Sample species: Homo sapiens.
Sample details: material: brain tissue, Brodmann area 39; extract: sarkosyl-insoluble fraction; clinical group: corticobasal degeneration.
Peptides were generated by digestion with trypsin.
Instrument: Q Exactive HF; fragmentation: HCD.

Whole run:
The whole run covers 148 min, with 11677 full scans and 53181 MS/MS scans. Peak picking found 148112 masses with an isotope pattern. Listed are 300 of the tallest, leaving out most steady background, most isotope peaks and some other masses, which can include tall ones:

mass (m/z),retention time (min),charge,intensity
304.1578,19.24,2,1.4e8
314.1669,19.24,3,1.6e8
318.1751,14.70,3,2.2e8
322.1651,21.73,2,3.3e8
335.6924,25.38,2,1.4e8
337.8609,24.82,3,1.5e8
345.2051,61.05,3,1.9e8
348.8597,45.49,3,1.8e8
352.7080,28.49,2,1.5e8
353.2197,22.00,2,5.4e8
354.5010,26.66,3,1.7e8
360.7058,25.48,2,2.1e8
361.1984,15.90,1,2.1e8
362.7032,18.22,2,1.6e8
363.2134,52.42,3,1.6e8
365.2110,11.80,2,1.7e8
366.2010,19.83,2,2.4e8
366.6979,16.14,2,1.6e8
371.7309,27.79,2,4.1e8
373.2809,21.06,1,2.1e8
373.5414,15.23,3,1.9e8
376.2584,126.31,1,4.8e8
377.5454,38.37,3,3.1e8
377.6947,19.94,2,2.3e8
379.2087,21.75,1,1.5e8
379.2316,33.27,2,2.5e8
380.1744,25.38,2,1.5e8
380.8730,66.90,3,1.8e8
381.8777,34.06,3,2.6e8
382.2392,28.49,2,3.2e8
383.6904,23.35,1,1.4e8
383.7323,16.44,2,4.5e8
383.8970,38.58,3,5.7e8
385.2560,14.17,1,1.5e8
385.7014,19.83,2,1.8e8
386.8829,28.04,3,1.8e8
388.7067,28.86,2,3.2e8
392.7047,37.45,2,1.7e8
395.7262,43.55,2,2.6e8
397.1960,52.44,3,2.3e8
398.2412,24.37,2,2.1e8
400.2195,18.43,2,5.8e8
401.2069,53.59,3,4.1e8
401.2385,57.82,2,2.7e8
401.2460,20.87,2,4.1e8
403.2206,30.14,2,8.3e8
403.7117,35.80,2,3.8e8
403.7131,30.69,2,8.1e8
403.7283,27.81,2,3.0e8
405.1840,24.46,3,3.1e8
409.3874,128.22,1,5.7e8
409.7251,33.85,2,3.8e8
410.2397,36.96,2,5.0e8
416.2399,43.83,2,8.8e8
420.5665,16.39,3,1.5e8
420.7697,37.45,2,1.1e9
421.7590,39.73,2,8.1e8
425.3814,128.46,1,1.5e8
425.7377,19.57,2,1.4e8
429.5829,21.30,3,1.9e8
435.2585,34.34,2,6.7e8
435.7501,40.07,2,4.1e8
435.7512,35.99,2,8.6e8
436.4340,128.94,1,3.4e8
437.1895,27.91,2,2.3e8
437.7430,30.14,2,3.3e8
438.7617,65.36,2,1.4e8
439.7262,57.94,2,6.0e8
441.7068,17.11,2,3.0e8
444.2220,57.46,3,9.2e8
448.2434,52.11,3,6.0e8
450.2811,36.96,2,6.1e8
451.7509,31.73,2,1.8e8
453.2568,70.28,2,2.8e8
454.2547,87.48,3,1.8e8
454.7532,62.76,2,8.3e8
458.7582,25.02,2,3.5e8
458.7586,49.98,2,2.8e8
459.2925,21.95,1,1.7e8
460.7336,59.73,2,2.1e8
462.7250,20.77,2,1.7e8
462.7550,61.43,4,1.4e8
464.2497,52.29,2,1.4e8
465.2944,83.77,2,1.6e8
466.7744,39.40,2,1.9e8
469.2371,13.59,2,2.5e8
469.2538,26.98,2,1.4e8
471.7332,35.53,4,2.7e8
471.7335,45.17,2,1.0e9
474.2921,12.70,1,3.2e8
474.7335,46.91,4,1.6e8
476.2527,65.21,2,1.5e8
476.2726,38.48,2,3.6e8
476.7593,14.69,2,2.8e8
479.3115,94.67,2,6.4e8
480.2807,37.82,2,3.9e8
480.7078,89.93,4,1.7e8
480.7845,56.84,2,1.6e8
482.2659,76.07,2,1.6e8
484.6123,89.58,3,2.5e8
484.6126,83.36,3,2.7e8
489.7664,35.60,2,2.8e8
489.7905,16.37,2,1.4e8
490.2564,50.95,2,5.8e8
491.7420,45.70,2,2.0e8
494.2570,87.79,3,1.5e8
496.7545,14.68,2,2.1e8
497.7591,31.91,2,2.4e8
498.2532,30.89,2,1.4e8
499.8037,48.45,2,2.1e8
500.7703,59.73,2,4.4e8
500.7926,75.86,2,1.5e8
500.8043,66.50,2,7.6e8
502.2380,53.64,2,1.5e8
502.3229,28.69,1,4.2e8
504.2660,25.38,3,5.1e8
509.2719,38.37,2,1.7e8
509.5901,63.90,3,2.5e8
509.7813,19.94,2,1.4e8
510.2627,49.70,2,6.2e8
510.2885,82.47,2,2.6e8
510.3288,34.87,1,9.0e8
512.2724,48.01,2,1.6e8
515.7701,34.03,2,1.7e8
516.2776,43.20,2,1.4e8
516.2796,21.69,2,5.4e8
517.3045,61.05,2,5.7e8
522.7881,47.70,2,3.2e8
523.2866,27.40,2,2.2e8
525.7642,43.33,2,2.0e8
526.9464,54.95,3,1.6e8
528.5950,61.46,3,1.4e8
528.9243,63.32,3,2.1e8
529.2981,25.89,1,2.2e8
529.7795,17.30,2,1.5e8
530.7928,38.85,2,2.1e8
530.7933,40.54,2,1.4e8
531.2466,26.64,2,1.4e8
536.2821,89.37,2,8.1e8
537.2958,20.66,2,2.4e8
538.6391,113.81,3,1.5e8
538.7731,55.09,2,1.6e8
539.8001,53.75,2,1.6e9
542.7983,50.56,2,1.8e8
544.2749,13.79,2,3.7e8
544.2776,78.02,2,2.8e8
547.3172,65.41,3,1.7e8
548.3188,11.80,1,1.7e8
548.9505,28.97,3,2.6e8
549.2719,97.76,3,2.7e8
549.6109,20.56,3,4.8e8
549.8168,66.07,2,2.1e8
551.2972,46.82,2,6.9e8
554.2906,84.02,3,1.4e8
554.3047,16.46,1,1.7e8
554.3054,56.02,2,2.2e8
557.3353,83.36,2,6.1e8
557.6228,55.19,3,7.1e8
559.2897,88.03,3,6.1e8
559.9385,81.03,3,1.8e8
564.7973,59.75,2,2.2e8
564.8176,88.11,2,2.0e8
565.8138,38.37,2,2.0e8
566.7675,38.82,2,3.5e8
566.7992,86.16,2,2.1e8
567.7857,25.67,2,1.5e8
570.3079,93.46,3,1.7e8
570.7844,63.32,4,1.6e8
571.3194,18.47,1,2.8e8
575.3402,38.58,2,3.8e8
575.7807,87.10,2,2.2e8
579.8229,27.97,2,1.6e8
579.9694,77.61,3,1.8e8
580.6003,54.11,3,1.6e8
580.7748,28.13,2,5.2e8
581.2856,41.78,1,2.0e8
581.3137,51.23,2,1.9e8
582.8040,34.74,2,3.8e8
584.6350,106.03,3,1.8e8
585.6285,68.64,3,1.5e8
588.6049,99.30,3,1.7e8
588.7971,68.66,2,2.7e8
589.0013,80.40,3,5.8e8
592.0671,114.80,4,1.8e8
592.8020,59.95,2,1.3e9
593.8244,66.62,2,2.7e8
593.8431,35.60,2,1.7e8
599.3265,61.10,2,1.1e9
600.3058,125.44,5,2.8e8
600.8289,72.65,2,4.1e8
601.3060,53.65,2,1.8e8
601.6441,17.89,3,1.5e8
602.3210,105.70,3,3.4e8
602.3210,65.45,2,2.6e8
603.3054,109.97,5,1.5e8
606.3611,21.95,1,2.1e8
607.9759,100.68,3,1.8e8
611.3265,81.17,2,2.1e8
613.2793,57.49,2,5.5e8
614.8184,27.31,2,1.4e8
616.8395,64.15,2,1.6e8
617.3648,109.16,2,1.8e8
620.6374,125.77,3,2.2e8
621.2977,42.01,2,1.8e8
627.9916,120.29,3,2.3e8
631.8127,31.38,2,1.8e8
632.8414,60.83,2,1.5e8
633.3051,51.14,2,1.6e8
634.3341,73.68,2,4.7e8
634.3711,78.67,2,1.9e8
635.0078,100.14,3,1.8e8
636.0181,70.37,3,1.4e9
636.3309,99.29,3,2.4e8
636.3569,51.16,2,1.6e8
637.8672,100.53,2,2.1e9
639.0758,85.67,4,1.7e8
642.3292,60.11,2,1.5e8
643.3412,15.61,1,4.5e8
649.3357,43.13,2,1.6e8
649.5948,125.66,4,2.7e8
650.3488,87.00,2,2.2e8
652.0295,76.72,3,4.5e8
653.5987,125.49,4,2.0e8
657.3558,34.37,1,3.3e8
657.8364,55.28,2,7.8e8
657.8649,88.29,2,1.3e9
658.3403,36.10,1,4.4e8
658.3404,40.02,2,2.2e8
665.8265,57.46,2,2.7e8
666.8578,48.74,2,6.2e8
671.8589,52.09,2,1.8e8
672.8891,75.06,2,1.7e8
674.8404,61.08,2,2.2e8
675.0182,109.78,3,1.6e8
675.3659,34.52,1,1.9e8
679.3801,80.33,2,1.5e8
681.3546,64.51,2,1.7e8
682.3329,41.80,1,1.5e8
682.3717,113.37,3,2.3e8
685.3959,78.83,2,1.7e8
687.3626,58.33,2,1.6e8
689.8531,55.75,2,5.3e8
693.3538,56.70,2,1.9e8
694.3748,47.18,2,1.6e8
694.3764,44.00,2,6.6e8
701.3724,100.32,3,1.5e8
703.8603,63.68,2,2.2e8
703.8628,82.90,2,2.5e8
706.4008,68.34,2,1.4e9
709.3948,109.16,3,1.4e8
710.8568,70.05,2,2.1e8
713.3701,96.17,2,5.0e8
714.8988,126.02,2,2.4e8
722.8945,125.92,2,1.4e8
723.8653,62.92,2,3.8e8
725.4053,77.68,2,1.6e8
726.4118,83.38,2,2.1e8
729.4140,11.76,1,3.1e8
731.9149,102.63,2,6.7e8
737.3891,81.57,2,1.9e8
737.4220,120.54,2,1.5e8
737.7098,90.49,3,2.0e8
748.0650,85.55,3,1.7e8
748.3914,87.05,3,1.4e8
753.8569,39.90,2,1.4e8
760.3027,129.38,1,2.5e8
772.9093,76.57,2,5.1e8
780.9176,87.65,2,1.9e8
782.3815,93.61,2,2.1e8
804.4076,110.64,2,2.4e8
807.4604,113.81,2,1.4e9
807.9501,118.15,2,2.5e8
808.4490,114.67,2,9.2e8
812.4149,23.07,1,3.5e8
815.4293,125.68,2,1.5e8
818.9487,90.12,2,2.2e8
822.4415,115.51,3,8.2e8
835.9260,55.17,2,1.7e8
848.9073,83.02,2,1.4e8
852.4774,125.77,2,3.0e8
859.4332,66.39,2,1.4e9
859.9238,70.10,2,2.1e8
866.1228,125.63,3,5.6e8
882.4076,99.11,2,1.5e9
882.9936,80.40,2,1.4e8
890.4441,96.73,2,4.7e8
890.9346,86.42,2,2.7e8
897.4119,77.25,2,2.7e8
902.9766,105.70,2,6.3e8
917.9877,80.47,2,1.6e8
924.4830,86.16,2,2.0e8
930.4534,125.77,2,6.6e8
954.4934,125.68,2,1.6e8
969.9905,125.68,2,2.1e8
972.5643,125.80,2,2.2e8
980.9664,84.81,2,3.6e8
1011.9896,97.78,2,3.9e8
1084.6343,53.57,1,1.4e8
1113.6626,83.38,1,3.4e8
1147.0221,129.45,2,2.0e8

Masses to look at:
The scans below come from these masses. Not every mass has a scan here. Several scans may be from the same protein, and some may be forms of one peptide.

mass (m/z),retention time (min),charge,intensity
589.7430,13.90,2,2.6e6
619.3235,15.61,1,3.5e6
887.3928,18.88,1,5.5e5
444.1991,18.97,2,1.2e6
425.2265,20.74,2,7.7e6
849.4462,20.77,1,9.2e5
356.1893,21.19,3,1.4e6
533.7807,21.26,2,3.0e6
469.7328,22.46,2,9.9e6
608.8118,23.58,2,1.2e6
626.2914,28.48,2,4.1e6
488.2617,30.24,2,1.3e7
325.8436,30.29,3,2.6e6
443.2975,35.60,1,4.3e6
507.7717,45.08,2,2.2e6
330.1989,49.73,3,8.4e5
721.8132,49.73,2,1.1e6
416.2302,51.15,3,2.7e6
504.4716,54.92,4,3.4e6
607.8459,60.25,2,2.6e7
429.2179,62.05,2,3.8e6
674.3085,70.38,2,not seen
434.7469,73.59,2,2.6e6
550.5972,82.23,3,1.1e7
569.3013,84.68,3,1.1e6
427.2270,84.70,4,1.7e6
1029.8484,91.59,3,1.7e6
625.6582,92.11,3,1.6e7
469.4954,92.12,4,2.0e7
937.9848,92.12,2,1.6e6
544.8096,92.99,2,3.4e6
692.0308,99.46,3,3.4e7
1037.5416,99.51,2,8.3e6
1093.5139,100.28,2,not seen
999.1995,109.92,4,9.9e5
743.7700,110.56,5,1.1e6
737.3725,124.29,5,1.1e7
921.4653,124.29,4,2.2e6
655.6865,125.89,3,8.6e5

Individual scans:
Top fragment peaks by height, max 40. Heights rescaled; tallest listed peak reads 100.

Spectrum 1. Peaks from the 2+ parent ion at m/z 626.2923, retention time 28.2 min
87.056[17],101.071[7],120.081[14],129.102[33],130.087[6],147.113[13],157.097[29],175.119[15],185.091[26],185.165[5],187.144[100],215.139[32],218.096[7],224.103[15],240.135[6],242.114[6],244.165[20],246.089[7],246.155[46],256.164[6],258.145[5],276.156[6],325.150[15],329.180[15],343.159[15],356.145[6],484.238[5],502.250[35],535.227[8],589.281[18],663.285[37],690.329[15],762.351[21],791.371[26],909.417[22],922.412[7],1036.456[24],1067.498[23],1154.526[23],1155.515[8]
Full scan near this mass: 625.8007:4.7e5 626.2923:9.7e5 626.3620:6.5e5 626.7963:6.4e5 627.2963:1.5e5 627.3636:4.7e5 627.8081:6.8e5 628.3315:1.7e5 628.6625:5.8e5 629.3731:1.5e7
Labelled peaks: 175.119 [y1 +R]; 246.155 [y2 +A]; 535.227 [y4 +C(+71.04)D]; 663.285 [y5 +Q]; 762.351 [y6 +V]; 909.417 [y7 +F]; 1067.498 [y9 +GT]; 1154.526 [y10 +S]; 185.091 [b2 +PS]; 242.114 [b3 +G]; 343.159 [b4 +T]; 224.103 [b3-H2O]; 325.150 [b4-H2O]; 157.097 [a2]; 101.071 [Q immonium]; 120.081 [F immonium]
Ranking:
  PSGTFVQC(+71.04)DAR | very high

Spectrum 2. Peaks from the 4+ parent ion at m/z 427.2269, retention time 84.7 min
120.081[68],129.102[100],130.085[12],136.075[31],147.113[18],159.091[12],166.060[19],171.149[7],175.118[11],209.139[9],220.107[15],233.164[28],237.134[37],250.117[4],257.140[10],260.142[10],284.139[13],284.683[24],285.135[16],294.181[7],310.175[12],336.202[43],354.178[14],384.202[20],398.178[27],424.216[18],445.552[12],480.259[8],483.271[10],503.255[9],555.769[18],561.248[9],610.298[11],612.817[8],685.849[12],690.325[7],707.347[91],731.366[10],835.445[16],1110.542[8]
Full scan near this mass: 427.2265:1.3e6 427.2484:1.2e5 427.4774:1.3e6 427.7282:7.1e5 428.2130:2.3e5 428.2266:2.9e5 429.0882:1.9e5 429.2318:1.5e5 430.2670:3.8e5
Labelled peaks: 147.113 [y1 +K]; 310.175 [y2 +Y]; 424.216 [y3 +N]; 610.298 [y4 +W]; 707.347 [y5 +P]; 354.178 [y5++]; 835.445 [y6 +K]; 1110.542 [y9 +GSM]; 555.769 [y9++]; 685.849 [y11++ +FL]; 503.255 [y12+++ +H]; 336.202 [b3 +VVH]; 483.271 [b4 +F]; 129.102 [y1-H2O]; 130.085 [y1-NH3]; 690.325 [y5-NH3]; 171.149 [a2]; 209.139 [int. VH-CO]; 237.134 [int. VH]; 257.140 [int. HF-CO]; 260.142 [int. MK]; 284.139 [int. PW]; 285.135 [int. HF]; 384.202 [int. VHF]; 398.178 [int. PWN]; 561.248 [int. PWNY]; 120.081 [F immonium]; 136.075 [Y immonium]; 159.091 [W immonium]
Ranking:
  VVHFLGSMKPWNYK | very high

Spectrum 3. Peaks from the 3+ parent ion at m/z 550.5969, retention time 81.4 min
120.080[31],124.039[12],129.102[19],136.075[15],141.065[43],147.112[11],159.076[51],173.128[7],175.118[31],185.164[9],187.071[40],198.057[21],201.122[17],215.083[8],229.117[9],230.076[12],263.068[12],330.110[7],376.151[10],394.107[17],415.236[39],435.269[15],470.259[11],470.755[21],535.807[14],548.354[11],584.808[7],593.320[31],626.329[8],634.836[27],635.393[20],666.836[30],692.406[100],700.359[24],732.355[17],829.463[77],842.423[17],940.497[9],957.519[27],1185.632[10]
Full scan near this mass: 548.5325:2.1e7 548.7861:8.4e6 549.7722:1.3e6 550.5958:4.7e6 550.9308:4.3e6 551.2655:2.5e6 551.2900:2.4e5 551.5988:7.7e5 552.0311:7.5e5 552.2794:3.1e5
Labelled peaks: 175.118 [y1 +R]; 435.269 [y3 +FL]; 548.354 [y4 +L]; 692.406 [y6 +GS]; 829.463 [y7 +H]; 415.236 [y7++]; 957.519 [y8 +Q]; 535.807 [y9++ +L]; 1185.632 [y10 +D]; 593.320 [y10++]; 666.836 [y11++ +M(+15.99)]; 732.355 [y12++ +M]; 187.071 [b2 +GE]; 940.497 [y8-NH3]; 470.259 [y8-H2O++]; 470.755 [y8-NH3++]; 584.808 [y10-NH3++]; 634.836 [y11-CH4SO++]; 700.359 [y12-CH4SO++]; 159.076 [a2]; 173.128 [int. SL-CO]; 201.122 [int. SL]; 229.117 [int. DL]; 263.068 [int. M(+15.99)D]; 376.151 [int. M(+15.99)DL]; 394.107 [int. MM(+15.99)D]; 120.080 [F immonium]
Ranking:
  GEMM(+15.99)DLQHGSLFLR | very high

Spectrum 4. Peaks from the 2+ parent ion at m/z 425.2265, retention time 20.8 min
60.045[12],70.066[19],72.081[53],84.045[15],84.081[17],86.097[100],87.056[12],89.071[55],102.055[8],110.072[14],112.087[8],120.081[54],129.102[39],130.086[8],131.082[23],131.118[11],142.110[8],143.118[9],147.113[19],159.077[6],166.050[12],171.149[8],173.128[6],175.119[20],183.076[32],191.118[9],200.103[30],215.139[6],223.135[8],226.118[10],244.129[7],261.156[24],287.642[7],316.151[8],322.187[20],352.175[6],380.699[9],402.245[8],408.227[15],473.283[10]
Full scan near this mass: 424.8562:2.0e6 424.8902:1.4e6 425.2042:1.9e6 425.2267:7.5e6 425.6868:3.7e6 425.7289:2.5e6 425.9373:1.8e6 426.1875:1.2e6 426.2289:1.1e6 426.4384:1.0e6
Labelled peaks: 147.113 [y1 +K]; 261.156 [y2 +N]; 408.227 [y3 +F]; 200.103 [b2 +AQ]; 129.102 [y1-H2O]; 130.086 [y1-NH3]; 244.129 [y2-NH3]; 380.699 [y6-H2O++]; 183.076 [b2-NH3]; 84.045 [E-H2O immonium]; 84.081 [K-NH3 immonium]; 86.097 [L/I immonium]; 87.056 [N immonium]; 102.055 [E immonium]; 120.081 [F immonium]
Ranking:
  AQEIFNK | high

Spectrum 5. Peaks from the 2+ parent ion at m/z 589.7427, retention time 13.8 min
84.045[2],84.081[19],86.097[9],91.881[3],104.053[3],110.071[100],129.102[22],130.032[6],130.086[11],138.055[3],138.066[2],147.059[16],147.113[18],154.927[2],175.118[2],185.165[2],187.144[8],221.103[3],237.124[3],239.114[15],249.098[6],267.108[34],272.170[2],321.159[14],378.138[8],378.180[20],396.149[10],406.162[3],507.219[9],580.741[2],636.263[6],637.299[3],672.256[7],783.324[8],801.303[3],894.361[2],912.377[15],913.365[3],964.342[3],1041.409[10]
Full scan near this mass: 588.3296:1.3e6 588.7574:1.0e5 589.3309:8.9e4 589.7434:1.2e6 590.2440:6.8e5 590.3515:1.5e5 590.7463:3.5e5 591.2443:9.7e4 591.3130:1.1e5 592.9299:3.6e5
Labelled peaks: 147.113 [y1 +K]; 321.159 [y2 +C(+71.04)]; 378.180 [y3 +G]; 507.219 [y4 +E]; 636.263 [y5 +E]; 783.324 [y6 +F]; 912.377 [y7 +E]; 1041.409 [y8 +E]; 267.108 [b2 +HE]; 396.149 [b3 +E]; 672.256 [b5 +FE]; 801.303 [b6 +E]; 129.102 [y1-H2O]; 130.086 [y1-NH3]; 894.361 [y7-H2O]; 249.098 [b2-H2O]; 378.138 [b3-H2O]; 239.114 [a2]; 580.741 [prec-H2O++]; 406.162 [int. EEF]; 84.045 [E-H2O immonium]; 84.081 [K-NH3 immonium]; 110.071 [H immonium]
Ranking:
  HEEFEEGC(+71.04)K | very high

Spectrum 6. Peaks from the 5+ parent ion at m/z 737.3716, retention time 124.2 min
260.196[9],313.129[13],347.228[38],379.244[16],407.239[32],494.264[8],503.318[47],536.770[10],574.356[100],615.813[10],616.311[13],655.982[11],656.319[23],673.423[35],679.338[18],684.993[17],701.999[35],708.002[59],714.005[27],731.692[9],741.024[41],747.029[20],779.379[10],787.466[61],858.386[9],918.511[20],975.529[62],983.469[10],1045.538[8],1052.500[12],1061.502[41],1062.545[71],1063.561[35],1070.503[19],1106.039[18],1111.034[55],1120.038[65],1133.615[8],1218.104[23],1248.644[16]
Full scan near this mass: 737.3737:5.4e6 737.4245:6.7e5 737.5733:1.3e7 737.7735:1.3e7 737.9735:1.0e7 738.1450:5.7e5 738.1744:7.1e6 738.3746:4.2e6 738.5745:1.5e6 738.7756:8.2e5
Labelled peaks: 260.196 [y2 +LK]; 347.228 [y3 +S]; 503.318 [y5 +GV]; 574.356 [y6 +A]; 673.423 [y7 +V]; 787.466 [y8 +N]; 918.511 [y9 +M]; 975.529 [y10 +G]; 1248.644 [y12 +WS]; 407.239 [b4]; 536.770 [b10++]; 679.338 [b12++ +WV]; 983.469 [b18++]; 655.982 [b18+++]; 684.993 [b19+++ +S]; 1070.503 [b20++ +S]; 714.005 [b20+++]; 1120.038 [b21++ +V]; 747.029 [b21+++]; 779.379 [b22+++ +P]; 1218.104 [b23++ +V]; 1045.538 [y11-NH3]; 615.813 [y12-H2O++]; 616.311 [y12-NH3++]; 1061.502 [b20-H2O++]; 1111.034 [b21-H2O++]; 379.244 [a4]; 656.319 [b18+++ M+1]
Ranking:
  LGVHPLSC(+71.04)HGWVLGEHGDSSVPVWSGMNVAGVSLK | very high

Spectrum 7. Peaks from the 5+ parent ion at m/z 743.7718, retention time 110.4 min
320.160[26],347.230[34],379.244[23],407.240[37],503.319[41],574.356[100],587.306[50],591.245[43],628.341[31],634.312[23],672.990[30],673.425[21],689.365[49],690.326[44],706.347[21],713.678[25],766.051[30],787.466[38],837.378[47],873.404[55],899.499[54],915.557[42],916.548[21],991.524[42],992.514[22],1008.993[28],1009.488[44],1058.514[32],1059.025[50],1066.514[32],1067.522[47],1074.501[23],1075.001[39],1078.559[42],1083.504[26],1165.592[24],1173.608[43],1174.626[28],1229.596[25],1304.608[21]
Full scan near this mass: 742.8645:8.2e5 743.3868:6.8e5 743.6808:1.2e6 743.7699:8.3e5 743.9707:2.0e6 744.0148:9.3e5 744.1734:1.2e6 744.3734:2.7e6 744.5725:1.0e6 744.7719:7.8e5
Labelled peaks: 347.230 [y3 +SLK]; 503.319 [y5 +GV]; 574.356 [y6 +A]; 673.425 [y7 +V]; 787.466 [y8 +N]; 991.524 [y10 +GM(+15.99)]; 1078.559 [y11 +S]; 407.240 [b4]; 690.326 [b19+++]; 379.244 [a4]
Ranking:
  LGVHPLSC(+71.04)HGW(+15.99)VLGEHGDSSVPVWSGM(+15.99)NVAGVSLK | very low
  LGVHPLSC(+71.04)HGWVLGEHGDSSVPVW(+15.99)SGM(+15.99)NVAGVSLK | very low
  LGVHP(+15.99)LSC(+71.04)HGWVLGEHGDSSVPVWSGM(+15.99)NVAGVSLK | very low
  LGVHPLSC(+71.04)HGWVLGEHGDSSVP(+15.99)VWSGM(+15.99)NVAGVSLK | very low
Too few site-determining ions to place the modification firmly.

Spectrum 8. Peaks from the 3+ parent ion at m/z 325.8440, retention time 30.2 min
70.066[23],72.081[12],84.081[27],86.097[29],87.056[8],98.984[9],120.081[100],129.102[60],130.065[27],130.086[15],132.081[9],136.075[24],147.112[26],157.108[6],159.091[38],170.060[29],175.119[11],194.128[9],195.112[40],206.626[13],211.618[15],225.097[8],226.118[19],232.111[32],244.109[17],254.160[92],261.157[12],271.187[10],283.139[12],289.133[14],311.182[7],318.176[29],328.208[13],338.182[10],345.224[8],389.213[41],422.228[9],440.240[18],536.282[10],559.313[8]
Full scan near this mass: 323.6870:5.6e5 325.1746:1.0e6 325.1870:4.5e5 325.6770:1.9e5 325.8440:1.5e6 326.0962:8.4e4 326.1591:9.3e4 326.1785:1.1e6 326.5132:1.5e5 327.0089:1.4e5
Labelled peaks: 147.112 [y1 +K]; 261.157 [y2 +N]; 318.176 [y3 +G]; 389.213 [y4 +A]; 195.112 [y4++]; 536.282 [y5 +F]; 254.160 [b2 +RP]; 440.240 [b3 +W]; 129.102 [y1-H2O]; 130.086 [y1-NH3]; 422.228 [b3-H2O]; 211.618 [b3-H2O++]; 70.066 [P immonium]; 84.081 [K-NH3 immonium]; 87.056 [N immonium]; 120.081 [F immonium]; 159.091 [W immonium]
Ranking:
  RPWFAGNK | very high

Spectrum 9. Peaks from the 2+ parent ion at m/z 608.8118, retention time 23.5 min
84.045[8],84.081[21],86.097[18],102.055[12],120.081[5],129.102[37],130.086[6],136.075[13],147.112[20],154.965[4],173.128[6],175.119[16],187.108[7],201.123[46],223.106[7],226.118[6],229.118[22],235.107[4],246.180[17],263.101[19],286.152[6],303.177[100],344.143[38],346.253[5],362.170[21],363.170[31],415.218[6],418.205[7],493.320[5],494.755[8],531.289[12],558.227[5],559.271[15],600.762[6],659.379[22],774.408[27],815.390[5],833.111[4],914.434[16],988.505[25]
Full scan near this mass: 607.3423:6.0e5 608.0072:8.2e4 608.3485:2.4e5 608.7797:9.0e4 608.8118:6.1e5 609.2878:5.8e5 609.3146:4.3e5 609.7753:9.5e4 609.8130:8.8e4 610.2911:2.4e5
Labelled peaks: 175.119 [y1 +R]; 303.177 [y2 +Q]; 418.205 [y3 +D]; 531.289 [y4 +L]; 659.379 [y5 +K]; 774.408 [y6 +D]; 988.505 [y8 +DV]; 494.755 [y8++]; 559.271 [y9++ +E]; 229.118 [b2 +VE]; 344.143 [b3 +D]; 914.434 [b8]; 286.152 [y2-NH3]; 201.123 [a2]; 84.045 [E-H2O immonium]; 84.081 [K-NH3 immonium]; 86.097 [L/I immonium]; 102.055 [E immonium]
Ranking:
  VEDVDKLDQR | very high

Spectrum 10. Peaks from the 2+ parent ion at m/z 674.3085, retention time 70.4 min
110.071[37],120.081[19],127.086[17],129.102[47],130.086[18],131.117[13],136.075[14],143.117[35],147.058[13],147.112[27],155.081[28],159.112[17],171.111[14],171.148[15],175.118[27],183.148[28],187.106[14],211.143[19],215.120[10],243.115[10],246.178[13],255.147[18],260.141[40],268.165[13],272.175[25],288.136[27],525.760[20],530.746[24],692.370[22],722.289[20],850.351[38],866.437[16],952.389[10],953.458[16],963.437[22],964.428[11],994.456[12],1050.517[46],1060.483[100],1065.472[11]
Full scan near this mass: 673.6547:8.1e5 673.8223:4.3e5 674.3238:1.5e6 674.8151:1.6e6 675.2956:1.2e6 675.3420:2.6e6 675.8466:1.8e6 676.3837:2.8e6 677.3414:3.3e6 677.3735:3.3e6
Labelled peaks: 147.112 [y1 +K]; 952.389 [y7]; 155.081 [b2 +GP]; 268.165 [b3 +I]; 129.102 [y1-H2O]; 130.086 [y1-NH3]; 127.086 [a2]
Ranking:
  GPIQWMAC(+71.04)ENK | high

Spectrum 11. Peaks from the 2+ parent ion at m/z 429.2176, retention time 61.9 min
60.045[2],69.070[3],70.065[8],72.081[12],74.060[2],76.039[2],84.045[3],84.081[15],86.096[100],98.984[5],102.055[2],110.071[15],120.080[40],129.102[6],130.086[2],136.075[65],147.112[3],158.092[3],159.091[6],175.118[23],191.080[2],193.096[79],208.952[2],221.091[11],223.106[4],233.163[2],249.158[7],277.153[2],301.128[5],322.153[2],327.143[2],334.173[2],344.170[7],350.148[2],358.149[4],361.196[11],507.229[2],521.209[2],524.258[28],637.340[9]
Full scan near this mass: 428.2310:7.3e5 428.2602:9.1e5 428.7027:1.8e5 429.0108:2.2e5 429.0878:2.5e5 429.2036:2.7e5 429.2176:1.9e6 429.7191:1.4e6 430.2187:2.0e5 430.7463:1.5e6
Labelled peaks: 175.118 [y1 +R]; 322.153 [y2 +M(+15.99)]; 524.258 [y4 +TT]; 334.173 [b3 +FSV]; 158.092 [y1-NH3]; 507.229 [y4-NH3]; 60.045 [S immonium]; 72.081 [V immonium]; 74.060 [T immonium]; 120.080 [F immonium]
Ranking:
  FSVTTM(+15.99)R | moderate

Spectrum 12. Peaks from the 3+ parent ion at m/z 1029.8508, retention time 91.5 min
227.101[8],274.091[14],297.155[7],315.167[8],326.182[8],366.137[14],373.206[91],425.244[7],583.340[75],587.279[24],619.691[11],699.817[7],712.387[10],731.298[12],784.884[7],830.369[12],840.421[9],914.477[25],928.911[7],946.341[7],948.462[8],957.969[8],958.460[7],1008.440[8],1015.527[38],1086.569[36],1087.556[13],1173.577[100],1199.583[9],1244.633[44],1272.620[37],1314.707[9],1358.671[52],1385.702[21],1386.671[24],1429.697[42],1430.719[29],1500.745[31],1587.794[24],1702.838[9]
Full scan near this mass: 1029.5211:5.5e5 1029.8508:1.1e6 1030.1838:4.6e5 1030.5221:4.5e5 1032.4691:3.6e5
Labelled peaks: 373.206 [y3 +PEK]; 583.340 [y5 +PL]; 712.387 [y6 +E]; 914.477 [y8 +TT]; 1015.527 [y9 +T]; 1086.569 [y10 +A]; 1173.577 [y11 +S]; 1244.633 [y12 +A]; 1358.671 [y13 +N]; 1429.697 [y14 +A]; 1500.745 [y15 +A]; 1587.794 [y16 +S]; 1386.671 [y28++]; 315.167 [b4]; 840.421 [b10]; 587.279 [b13++ +FGE]; 1272.620 [b14 +V]; 1385.702 [b15 +L]; 297.155 [b4-H2O]; 425.244 [b5-H2O]; 326.182 [b8-NH3++]; 784.884 [b17-H2O++]; 948.462 [b21-H2O++]; 227.101 [int. EP]
Ranking:
  VGGTKPAGGDFGEVLNSAANASATTTEPLPEK with an M+1 precursor | high

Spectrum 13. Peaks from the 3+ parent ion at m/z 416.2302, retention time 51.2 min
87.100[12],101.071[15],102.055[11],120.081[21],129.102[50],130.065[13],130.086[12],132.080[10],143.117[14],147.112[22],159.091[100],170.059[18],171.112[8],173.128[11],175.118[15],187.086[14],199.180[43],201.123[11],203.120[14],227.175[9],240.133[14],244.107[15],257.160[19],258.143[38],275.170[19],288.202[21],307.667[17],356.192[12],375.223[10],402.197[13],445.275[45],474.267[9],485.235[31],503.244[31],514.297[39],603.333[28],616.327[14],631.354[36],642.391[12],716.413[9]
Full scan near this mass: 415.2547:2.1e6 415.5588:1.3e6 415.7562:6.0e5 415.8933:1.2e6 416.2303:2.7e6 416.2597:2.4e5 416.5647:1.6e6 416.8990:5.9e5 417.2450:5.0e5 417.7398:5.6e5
Labelled peaks: 147.112 [y1 +K]; 275.170 [y2 +Q]; 445.275 [y4 +GI]; 631.354 [y5 +W]; 402.197 [b4]; 503.244 [b5 +T]; 616.327 [b6 +L]; 129.102 [y1-H2O]; 130.086 [y1-NH3]; 257.160 [y2-H2O]; 258.143 [y2-NH3]; 307.667 [y5-NH3++]; 485.235 [b5-H2O]; 143.117 [int. GI-CO]; 171.112 [int. GI]; 244.107 [int. WG]; 101.071 [Q immonium]; 159.091 [W immonium]
Ranking:
  KSADTLWGIQK | very high

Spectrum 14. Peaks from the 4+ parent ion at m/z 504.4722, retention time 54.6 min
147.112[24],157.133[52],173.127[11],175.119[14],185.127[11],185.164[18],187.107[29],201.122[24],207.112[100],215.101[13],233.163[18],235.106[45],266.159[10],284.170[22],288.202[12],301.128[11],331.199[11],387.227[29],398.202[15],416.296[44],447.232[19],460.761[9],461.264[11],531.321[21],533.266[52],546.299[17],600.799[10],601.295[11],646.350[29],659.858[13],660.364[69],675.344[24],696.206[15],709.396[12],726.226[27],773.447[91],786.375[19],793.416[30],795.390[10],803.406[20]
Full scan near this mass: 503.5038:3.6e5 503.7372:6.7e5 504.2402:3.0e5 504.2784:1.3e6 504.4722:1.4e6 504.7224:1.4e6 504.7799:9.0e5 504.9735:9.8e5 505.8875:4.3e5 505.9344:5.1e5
Labelled peaks: 147.112 [y1 +K]; 284.170 [y2 +H]; 447.232 [y3 +Y]; 546.299 [y4 +V]; 675.344 [y5 +E]; 803.406 [y6 +Q]; 185.127 [b2 +AI]; 726.226 [b8]; 266.159 [y2-H2O]; 786.375 [y6-NH3]; 600.799 [y10-H2O++]; 601.295 [y10-NH3++]; 157.133 [a2]
Ranking:
  AIGSASEGAQSSLQEVYHK plus an iron(III) ion in place of three protons (+52.911 Da), site not determined | low

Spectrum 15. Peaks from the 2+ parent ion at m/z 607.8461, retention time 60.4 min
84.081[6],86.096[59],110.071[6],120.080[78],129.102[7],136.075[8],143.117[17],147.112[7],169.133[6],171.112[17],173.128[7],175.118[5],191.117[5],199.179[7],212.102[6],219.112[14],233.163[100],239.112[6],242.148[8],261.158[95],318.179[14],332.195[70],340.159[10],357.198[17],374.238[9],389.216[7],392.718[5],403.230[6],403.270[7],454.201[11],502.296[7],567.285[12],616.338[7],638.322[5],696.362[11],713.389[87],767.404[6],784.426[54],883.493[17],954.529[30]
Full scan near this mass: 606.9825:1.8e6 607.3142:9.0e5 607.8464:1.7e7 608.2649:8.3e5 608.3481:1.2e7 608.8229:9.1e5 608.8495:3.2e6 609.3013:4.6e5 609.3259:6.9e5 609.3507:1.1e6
Labelled peaks: 147.112 [y1 +K]; 374.238 [y3 +NL]; 616.338 [y5 +NQ]; 357.198 [y6++ +P]; 784.426 [y7 +A]; 392.718 [y7++]; 883.493 [y8 +V]; 954.529 [y9 +A]; 261.158 [b2 +LF]; 332.195 [b3 +A]; 502.296 [b5 +VA]; 713.389 [b7 +PN]; 129.102 [y1-H2O]; 767.404 [y7-NH3]; 696.362 [b7-NH3]; 233.163 [a2]; 143.117 [int. AV-CO]; 171.112 [int. AV]; 191.117 [int. FA-CO]; 212.102 [int. PN]; 219.112 [int. FA]; 242.148 [int. AVA]; 318.179 [int. FAV]; 340.159 [int. PNQ]; 389.216 [int. FAVA]; 454.201 [int. PNQN]; 567.285 [int. PNQNL]; 84.081 [K-NH3 immonium]; 86.096 [L/I immonium]; 120.080 [F immonium]
Ranking:
  LFAVAPNQNLK | very high

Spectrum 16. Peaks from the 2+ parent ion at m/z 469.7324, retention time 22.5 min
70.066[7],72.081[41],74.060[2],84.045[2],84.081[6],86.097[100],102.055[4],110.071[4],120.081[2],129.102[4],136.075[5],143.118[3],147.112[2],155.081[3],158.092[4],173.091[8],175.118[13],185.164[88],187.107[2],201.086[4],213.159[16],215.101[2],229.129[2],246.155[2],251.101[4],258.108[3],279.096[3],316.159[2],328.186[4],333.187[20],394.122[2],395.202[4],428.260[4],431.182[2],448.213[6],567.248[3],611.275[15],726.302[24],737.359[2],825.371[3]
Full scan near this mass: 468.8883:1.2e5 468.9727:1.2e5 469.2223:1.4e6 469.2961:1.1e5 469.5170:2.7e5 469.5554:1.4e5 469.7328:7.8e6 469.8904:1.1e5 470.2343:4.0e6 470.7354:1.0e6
Labelled peaks: 175.118 [y1 +R]; 246.155 [y2 +A]; 333.187 [y3 +S]; 448.213 [y4 +D]; 611.275 [y5 +Y]; 726.302 [y6 +D]; 825.371 [y7 +V]; 213.159 [b2 +LV]; 328.186 [b3 +D]; 158.092 [y1-NH3]; 229.129 [y2-NH3]; 316.159 [y3-NH3]; 431.182 [y4-NH3]; 185.164 [a2]; 187.107 [int. VD-CO]; 215.101 [int. VD]; 251.101 [int. DY-CO]; 279.096 [int. DY]; 394.122 [int. DYD]; 72.081 [V immonium]; 86.097 [L/I immonium]; 136.075 [Y immonium]
Ranking:
  LVDYDSAR | very high

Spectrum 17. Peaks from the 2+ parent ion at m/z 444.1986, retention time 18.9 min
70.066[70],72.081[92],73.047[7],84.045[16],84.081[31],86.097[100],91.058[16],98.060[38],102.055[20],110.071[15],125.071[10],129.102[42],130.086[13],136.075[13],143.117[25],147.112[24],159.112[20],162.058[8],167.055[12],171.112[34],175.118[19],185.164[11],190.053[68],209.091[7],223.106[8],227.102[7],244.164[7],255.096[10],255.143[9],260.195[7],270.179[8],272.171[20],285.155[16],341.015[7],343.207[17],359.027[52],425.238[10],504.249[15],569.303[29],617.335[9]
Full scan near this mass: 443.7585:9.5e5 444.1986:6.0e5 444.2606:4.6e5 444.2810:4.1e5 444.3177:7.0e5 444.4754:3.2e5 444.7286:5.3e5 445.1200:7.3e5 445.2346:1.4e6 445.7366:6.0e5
Labelled peaks: 175.118 [y1 +R]; 272.171 [y2 +P]; 343.207 [y3 +A]; 569.303 [y5 +PE]; 285.155 [y5++]; 190.053 [b1 +(+42.01)-M(+15.99)]; 255.143 [y2-NH3]; 255.096 [b2-CH4SO]; 162.058 [a1]; 70.066 [P immonium]; 84.045 [E-H2O immonium]; 102.055 [E immonium]
Ranking:
  (+42.01)-M(+15.99)EPEAPR | very high

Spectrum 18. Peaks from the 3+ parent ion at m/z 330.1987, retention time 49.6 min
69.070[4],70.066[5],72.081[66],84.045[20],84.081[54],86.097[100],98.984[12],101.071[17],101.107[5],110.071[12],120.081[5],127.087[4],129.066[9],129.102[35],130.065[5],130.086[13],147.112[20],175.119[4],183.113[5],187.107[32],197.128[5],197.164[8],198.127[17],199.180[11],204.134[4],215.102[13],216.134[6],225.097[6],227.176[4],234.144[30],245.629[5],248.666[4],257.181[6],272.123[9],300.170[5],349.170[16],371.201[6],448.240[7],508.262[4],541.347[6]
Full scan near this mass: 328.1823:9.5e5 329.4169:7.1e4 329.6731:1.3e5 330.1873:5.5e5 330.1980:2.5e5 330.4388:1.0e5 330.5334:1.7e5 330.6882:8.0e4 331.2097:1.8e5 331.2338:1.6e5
Labelled peaks: 147.112 [y1 +K]; 234.144 [y2 +S]; 349.170 [y3 +D]; 448.240 [y4 +V]; 541.347 [b4]; 129.102 [y1-H2O]; 130.086 [y1-NH3]; 216.134 [y2-H2O]; 101.107 [a1]; 187.107 [int. VD-CO]; 215.102 [int. VD]; 300.170 [int. IW]; 72.081 [V immonium]; 84.081 [K-NH3 immonium]; 86.097 [L/I immonium]
Ranking:
  KIWLVDSK | very high

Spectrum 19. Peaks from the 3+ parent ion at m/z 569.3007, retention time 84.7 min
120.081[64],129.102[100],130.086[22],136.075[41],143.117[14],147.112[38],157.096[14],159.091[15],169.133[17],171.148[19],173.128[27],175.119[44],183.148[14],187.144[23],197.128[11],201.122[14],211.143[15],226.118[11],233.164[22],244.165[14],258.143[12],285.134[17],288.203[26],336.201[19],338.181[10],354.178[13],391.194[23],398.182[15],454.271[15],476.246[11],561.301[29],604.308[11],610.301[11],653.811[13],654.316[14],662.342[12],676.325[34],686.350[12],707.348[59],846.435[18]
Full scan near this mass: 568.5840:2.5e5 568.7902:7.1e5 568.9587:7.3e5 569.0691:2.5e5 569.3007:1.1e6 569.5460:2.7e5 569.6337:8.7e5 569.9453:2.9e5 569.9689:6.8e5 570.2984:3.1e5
Same neutral mass as scan 2, in a different charge state and at about the same time. The peaks in common include that scan's b3, y1, y4, y5 and y5++.
Labelled peaks: 147.112 [y1 +K]; 610.301 [y4 +WNY]; 707.348 [y5 +P]; 354.178 [y5++]; 336.201 [b3 +VVH]; 129.102 [y1-H2O]; 130.086 [y1-NH3]; 171.148 [a2]; 258.143 [int. LGS]; 398.182 [int. PWN]; 120.081 [F immonium]; 136.075 [Y immonium]; 159.091 [W immonium]
Ranking:
  VVHFLGSMKPWNYK | high

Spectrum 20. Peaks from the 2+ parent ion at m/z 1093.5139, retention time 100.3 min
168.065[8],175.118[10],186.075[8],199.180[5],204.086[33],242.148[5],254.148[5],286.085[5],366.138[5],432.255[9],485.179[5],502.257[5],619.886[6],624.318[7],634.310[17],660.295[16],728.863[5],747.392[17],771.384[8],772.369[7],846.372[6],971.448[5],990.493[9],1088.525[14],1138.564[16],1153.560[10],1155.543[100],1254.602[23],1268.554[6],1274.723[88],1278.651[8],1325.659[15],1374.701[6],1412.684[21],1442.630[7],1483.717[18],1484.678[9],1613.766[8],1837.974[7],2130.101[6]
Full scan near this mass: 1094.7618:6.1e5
Labelled peaks: 624.318 [y4]; 771.384 [y5 +F]; 971.448 [y7 +AE]; 1155.543 [y9 +PS]; 1254.602 [y10 +V]; 1325.659 [y11 +A]; 1412.684 [y12 +S]; 1483.717 [y13 +A]; 254.148 [b3-H2O]; 660.295 [int. PSAEFQ]
Ranking:
  GTLQC(+71.04)EASAVPSAEFQWYK | high

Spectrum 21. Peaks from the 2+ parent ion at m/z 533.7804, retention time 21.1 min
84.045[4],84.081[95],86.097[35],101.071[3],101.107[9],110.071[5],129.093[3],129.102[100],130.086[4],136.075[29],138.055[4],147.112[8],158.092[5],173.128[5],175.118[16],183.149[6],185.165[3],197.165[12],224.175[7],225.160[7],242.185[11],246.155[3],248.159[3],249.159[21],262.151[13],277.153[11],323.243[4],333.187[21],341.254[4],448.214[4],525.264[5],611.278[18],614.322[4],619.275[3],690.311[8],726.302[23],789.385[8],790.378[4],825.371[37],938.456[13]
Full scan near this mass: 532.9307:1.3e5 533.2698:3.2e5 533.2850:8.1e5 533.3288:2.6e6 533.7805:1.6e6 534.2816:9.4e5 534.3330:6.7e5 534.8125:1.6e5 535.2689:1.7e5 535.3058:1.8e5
Compared with scan 16, the neutral mass is about 128.10 Da heavier. Recurring here: scan 16's y1, y2, y3, y4, y5, y6 and y7. Moved by the same mass: that scan's b2 to 341.254 (b3 here).
Labelled peaks: 175.118 [y1 +R]; 246.155 [y2 +A]; 333.187 [y3 +S]; 448.214 [y4 +D]; 611.278 [y5 +Y]; 726.302 [y6 +D]; 825.371 [y7 +V]; 938.456 [y8 +L]; 242.185 [b2 +KL]; 341.254 [b3 +V]; 158.092 [y1-NH3]; 224.175 [b2-H2O]; 225.160 [b2-NH3]; 323.243 [b3-H2O]; 101.107 [a1]; 525.264 [prec-NH3++]; 84.081 [K-NH3 immonium]; 86.097 [L/I immonium]; 136.075 [Y immonium]
Ranking:
  KLVDYDSAR | very high

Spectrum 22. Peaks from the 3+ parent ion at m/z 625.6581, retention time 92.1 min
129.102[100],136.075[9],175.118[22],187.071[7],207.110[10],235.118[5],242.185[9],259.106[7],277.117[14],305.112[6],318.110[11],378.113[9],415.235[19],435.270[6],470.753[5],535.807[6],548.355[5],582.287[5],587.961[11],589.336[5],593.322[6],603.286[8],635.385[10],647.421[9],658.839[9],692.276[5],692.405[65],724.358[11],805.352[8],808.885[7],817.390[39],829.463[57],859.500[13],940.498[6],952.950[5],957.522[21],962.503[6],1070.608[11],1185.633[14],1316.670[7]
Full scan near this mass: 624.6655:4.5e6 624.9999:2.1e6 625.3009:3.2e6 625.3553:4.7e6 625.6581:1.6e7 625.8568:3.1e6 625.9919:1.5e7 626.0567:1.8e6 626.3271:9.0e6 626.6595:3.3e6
Against scan 3, this peptide measures about 225.18 Da heavier. Shared peaks include scan 3's y4, y6, y7, y7++, y8, y9++, y10 and y10++.
Labelled peaks: 175.118 [y1 +R]; 435.270 [y3 +FL]; 548.355 [y4 +L]; 635.385 [y5 +S]; 692.405 [y6 +G]; 829.463 [y7 +H]; 415.235 [y7++]; 957.522 [y8 +Q]; 1070.608 [y9 +L]; 535.807 [y9++]; 1185.633 [y10 +D]; 593.322 [y10++]; 1316.670 [y11 +M]; 658.839 [y11++]; 724.358 [y12++ +M]; 817.390 [y14++ +GE]; 587.961 [y15+++ +K]; 242.185 [b2 +LK]; 805.352 [b7]; 940.498 [y8-NH3]; 470.753 [y8-NH3++]; 808.885 [y14-NH3++]; 187.071 [int. GE]; 318.110 [int. GEM]; 378.113 [int. MMD]
Ranking:
  LKGEMMDLQHGSLFLR | very high

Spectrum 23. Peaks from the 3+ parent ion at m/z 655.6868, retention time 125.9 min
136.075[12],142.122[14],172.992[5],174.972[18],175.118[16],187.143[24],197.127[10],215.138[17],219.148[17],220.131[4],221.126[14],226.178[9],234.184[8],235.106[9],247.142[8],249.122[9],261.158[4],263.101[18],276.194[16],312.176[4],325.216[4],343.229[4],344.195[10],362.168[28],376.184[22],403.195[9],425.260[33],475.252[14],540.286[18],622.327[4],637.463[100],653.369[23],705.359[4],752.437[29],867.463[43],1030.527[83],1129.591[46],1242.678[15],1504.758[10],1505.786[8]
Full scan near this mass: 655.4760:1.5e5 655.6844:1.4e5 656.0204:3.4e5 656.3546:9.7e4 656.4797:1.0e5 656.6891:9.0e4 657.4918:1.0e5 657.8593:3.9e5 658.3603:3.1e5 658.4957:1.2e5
Labelled peaks: 175.118 [y1 +R]; 312.176 [y2 +H]; 425.260 [y3 +L]; 540.286 [y4 +D]; 653.369 [y5 +L]; 752.437 [y6 +V]; 867.463 [y7 +D]; 1030.527 [y8 +Y]; 1129.591 [y9 +V]; 1242.678 [y10 +L]; 1504.758 [y12 +DF]; 215.138 [b2 +IT]; 197.127 [b2-H2O]; 344.195 [b3-H2O]; 705.359 [b6-H2O]; 187.143 [a2]; 219.148 [int. FV-CO]; 221.126 [int. TF-CO]; 235.106 [int. DF-CO]; 247.142 [int. FV]; 249.122 [int. TF]; 261.158 [int. FL]; 263.101 [int. DF]; 362.168 [int. FVD]; 376.184 [int. DFL]; 475.252 [int. VDFL]; 136.075 [Y immonium]
Ranking:
  ITFVDFLVYDVLDLHR | very high

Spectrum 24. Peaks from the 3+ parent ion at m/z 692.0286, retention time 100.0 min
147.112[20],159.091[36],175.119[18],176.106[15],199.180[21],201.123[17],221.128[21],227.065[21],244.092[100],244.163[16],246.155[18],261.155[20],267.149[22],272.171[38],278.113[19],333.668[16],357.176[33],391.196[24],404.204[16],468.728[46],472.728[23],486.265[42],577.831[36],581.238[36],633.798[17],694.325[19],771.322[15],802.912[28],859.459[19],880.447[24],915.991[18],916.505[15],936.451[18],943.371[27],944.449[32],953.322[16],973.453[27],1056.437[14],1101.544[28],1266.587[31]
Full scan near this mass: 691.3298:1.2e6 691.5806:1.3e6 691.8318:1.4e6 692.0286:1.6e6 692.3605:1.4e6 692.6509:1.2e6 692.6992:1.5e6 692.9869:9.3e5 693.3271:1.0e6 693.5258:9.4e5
Labelled peaks: 147.112 [y1 +K]; 261.155 [y2 +N]; 486.265 [y4 +PQ]; 973.453 [y8]; 1101.544 [y9 +K]; 802.912 [y13++]; 859.459 [y14++ +I]; 915.991 [y15++ +L]; 244.092 [b2 +DQ]; 357.176 [b3 +L]; 227.065 [b2-NH3]; 391.196 [int. IYN]
Ranking:
  DQLIYNLLKEEQTPQNK | very high
Looks chimeric with: DGRDHIIEVVGSSMPLIGDHQDEDK (4+), giving 581.238 [b5]; 694.325 [b6]; 771.322 [y6]; 936.451 [b8]; 943.371 [y8]; 1266.587 [y11]

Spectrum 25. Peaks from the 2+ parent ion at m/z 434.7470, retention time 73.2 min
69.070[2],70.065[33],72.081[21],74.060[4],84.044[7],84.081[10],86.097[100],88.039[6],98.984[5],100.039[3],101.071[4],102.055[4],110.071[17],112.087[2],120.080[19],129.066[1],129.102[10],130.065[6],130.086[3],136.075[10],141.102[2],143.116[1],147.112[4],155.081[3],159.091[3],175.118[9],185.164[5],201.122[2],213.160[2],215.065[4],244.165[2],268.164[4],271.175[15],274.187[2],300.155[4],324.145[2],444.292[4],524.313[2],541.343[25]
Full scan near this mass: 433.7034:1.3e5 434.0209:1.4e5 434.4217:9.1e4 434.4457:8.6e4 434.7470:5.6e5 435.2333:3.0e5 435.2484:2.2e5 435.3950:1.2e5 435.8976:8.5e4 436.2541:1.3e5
Labelled peaks: 175.118 [y1 +R]; 274.187 [y2 +V]; 444.292 [y4 +GL]; 541.343 [y5 +P]; 271.175 [y5++]; 100.039 [b1 +(+42.01)-G]; 215.065 [b2 +D]; 524.313 [y5-NH3]; 300.155 [a3]; 155.081 [int. PG]; 185.164 [int. LV-CO]; 213.160 [int. LV]; 268.164 [int. LPG]; 70.065 [P immonium]; 72.081 [V immonium]; 86.097 [L/I immonium]; 88.039 [D immonium]; 112.087 [R-NH3 immonium]
Ranking:
  (+42.01)-GDLPGLVR | very high

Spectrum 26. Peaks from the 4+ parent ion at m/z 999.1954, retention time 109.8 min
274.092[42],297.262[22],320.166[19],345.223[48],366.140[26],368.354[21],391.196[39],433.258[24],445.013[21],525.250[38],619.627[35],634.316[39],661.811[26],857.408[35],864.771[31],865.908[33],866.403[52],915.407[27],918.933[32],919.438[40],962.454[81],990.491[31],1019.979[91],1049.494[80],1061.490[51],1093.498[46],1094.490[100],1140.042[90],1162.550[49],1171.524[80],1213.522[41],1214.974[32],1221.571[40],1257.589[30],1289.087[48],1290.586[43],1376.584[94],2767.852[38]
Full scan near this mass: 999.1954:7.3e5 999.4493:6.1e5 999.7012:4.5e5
Labelled peaks: 345.223 [y3 +LGR]; 1049.494 [y9]; 525.250 [y9++]; 918.933 [y16++]; 962.454 [y17++ +S]; 1019.979 [y18++ +D]; 1093.498 [y19++ +M(+15.99)]; 1171.524 [y21++ +GV]; 1061.490 [y19-CH4SO++]; 1162.550 [y21-H2O++]; 391.196 [int. AYGV]; 919.438 [y16++ M+1]
Ranking:
  LSGNMFSTGSGNTYAYGVM(+15.99)DSGYRPNLSPEEAYDLGR with an M+1 precursor | very low
  LSGNMFSTGSGN(+0.98)TYAYGVM(+15.99)DSGYRPNLSPEEAYDLGR | very low
  LSGN(+0.98)MFSTGSGNTYAYGVM(+15.99)DSGYRPNLSPEEAYDLGR | very low
Deamidation and a 13C precursor both add about 1 Da.

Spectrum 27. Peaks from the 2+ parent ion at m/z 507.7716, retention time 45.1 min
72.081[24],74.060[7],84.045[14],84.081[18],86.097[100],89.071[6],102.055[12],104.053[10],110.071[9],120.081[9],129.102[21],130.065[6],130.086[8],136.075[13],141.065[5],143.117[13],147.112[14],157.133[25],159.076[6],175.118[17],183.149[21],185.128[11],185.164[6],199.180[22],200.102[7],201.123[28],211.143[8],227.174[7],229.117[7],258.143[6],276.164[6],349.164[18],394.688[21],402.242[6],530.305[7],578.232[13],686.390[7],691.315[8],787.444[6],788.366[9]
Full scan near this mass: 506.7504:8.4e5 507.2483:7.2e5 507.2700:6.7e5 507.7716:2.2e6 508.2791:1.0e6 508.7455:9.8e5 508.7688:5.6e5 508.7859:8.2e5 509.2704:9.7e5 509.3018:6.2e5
Labelled peaks: 175.118 [y1 +R]; 349.164 [y2 +C(+71.04)]; 578.232 [y4 +ND]; 691.315 [y5 +L]; 788.366 [y6 +P]; 394.688 [y6++]; 227.174 [b2 +LL]; 199.180 [a2]; 86.097 [L/I immonium]
Ranking:
  LLPLNDC(+71.04)R | very high

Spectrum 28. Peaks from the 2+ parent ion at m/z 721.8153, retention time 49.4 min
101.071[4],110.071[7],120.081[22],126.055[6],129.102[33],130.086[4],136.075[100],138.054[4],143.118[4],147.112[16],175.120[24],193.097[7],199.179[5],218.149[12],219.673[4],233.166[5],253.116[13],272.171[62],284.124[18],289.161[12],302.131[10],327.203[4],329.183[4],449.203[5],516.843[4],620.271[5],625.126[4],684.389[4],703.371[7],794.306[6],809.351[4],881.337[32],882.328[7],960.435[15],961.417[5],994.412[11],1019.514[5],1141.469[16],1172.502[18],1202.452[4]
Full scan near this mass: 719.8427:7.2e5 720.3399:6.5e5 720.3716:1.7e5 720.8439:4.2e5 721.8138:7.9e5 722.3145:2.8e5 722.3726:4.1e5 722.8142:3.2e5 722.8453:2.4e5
Labelled peaks: 175.120 [y1 +R]; 289.161 [y2 +N]; 620.271 [y5 +SED]; 794.306 [y6 +C(+71.04)]; 881.337 [y7 +S]; 994.412 [y8 +L]; 302.131 [b3 +DSV]; 449.203 [b4 +F]; 284.124 [b3-H2O]; 120.081 [F immonium]
Ranking:
  DSVFLSC(+71.04)SEDNR | very high

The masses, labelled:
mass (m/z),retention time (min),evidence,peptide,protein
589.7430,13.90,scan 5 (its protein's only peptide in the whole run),HEEFEEGC(+71.04)K,GLOD4 (or a close relative) (rests on one peptide)
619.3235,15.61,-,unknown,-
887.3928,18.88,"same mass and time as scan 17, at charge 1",(+42.01)-M(+15.99)EPEAPR,ME1
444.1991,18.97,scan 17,(+42.01)-M(+15.99)EPEAPR,ME1
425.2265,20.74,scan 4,AQEIFNK,CACNA2D1
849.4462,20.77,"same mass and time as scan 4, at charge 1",AQEIFNK,CACNA2D1
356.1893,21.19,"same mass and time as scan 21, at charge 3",KLVDYDSAR,AMPH (or a close relative)
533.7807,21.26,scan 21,KLVDYDSAR,AMPH (or a close relative)
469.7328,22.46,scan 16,LVDYDSAR,AMPH (or a close relative)
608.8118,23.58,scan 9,VEDVDKLDQR,PYGM
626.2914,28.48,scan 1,PSGTFVQC(+71.04)DAR,PSMA5
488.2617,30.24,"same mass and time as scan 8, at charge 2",RPWFAGNK,GSTM1
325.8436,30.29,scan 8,RPWFAGNK,GSTM1
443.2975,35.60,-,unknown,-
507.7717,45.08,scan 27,LLPLNDC(+71.04)R,CFL2
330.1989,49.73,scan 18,KIWLVDSK,ME1
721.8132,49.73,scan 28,DSVFLSC(+71.04)SEDNR,WDR77
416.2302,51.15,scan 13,KSADTLWGIQK,LDHA
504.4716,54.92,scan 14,"AIGSASEGAQSSLQEVYHK, carrying an iron(III) ion in place of three protons (+52.911 Da) at an undetermined site (only a guess)","PSMA5, if the peptide is right"
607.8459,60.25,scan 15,LFAVAPNQNLK,COL6A2
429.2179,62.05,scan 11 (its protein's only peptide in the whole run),FSVTTM(+15.99)R (uncertain),"CYP2B6, if the peptide is right (rests on one peptide)"
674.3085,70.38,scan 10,GPIQWMAC(+71.04)ENK,CACNA2D1
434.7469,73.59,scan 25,(+42.01)-GDLPGLVR,CNRIP1
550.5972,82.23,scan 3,GEMM(+15.99)DLQHGSLFLR,LDHA
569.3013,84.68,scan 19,VVHFLGSMKPWNYK,GYG2
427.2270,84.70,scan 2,VVHFLGSMKPWNYK,GYG2
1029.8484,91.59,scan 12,VGGTKPAGGDFGEVLNSAANASATTTEPLPEK with an M+1 precursor,TPD52
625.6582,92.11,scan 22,LKGEMMDLQHGSLFLR,LDHA
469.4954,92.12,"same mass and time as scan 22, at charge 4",LKGEMMDLQHGSLFLR,LDHA
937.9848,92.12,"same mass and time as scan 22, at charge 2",LKGEMMDLQHGSLFLR,LDHA
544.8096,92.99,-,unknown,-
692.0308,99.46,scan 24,DQLIYNLLKEEQTPQNK,LDHA
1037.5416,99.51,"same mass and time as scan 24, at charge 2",DQLIYNLLKEEQTPQNK,LDHA
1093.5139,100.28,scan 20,GTLQC(+71.04)EASAVPSAEFQWYK,NTM
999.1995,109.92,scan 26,LSGNMFSTGSGNTYAYGVM(+15.99)DSGYRPNLSPEEAYDLGR with an M+1 precursor (only a guess),"PSMB8, if the peptide is right"
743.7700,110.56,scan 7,LGVHPLSC(+71.04)HGW(+15.99)VLGEHGDSSVPVWSGM(+15.99)NVAGVSLK (only a guess),"LDHA, if the peptide is right"
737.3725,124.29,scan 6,LGVHPLSC(+71.04)HGWVLGEHGDSSVPVWSGMNVAGVSLK,LDHA
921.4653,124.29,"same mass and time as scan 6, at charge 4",LGVHPLSC(+71.04)HGWVLGEHGDSSVPVWSGMNVAGVSLK,LDHA
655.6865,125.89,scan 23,ITFVDFLVYDVLDLHR,GSTM1

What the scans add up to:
- Scans 3, 6, 13, 22 and 24: 5 peptides of L-lactate dehydrogenase A chain (LDHA, P00338). These scans cover residues 6-22, 58-73, 178-212 and 318-328 of its 332 residues. Scan 7 may belong here too.
- Scans 4 and 10: 2 peptides of Voltage-dependent calcium channel subunit alpha-2/delta-1 (CACNA2D1, P54289). These scans cover residues 369-375 and 397-407 of its 1103 residues.
- Scans 8 and 23: 2 peptides of Glutathione S-transferase Mu 1 (GSTM1, P09488). These scans cover residues 145-168 of its 218 residues.
- Scans 16 and 21: 2 peptides of Amphiphysin (AMPH, P49418). These scans cover residues 141-149 of its 695 residues. Each could also come from a close relative.
- Scans 17 and 18: 2 peptides of NADP-dependent malic enzyme (ME1, P48163). These scans cover residues 1-7 and 330-337 of its 572 residues.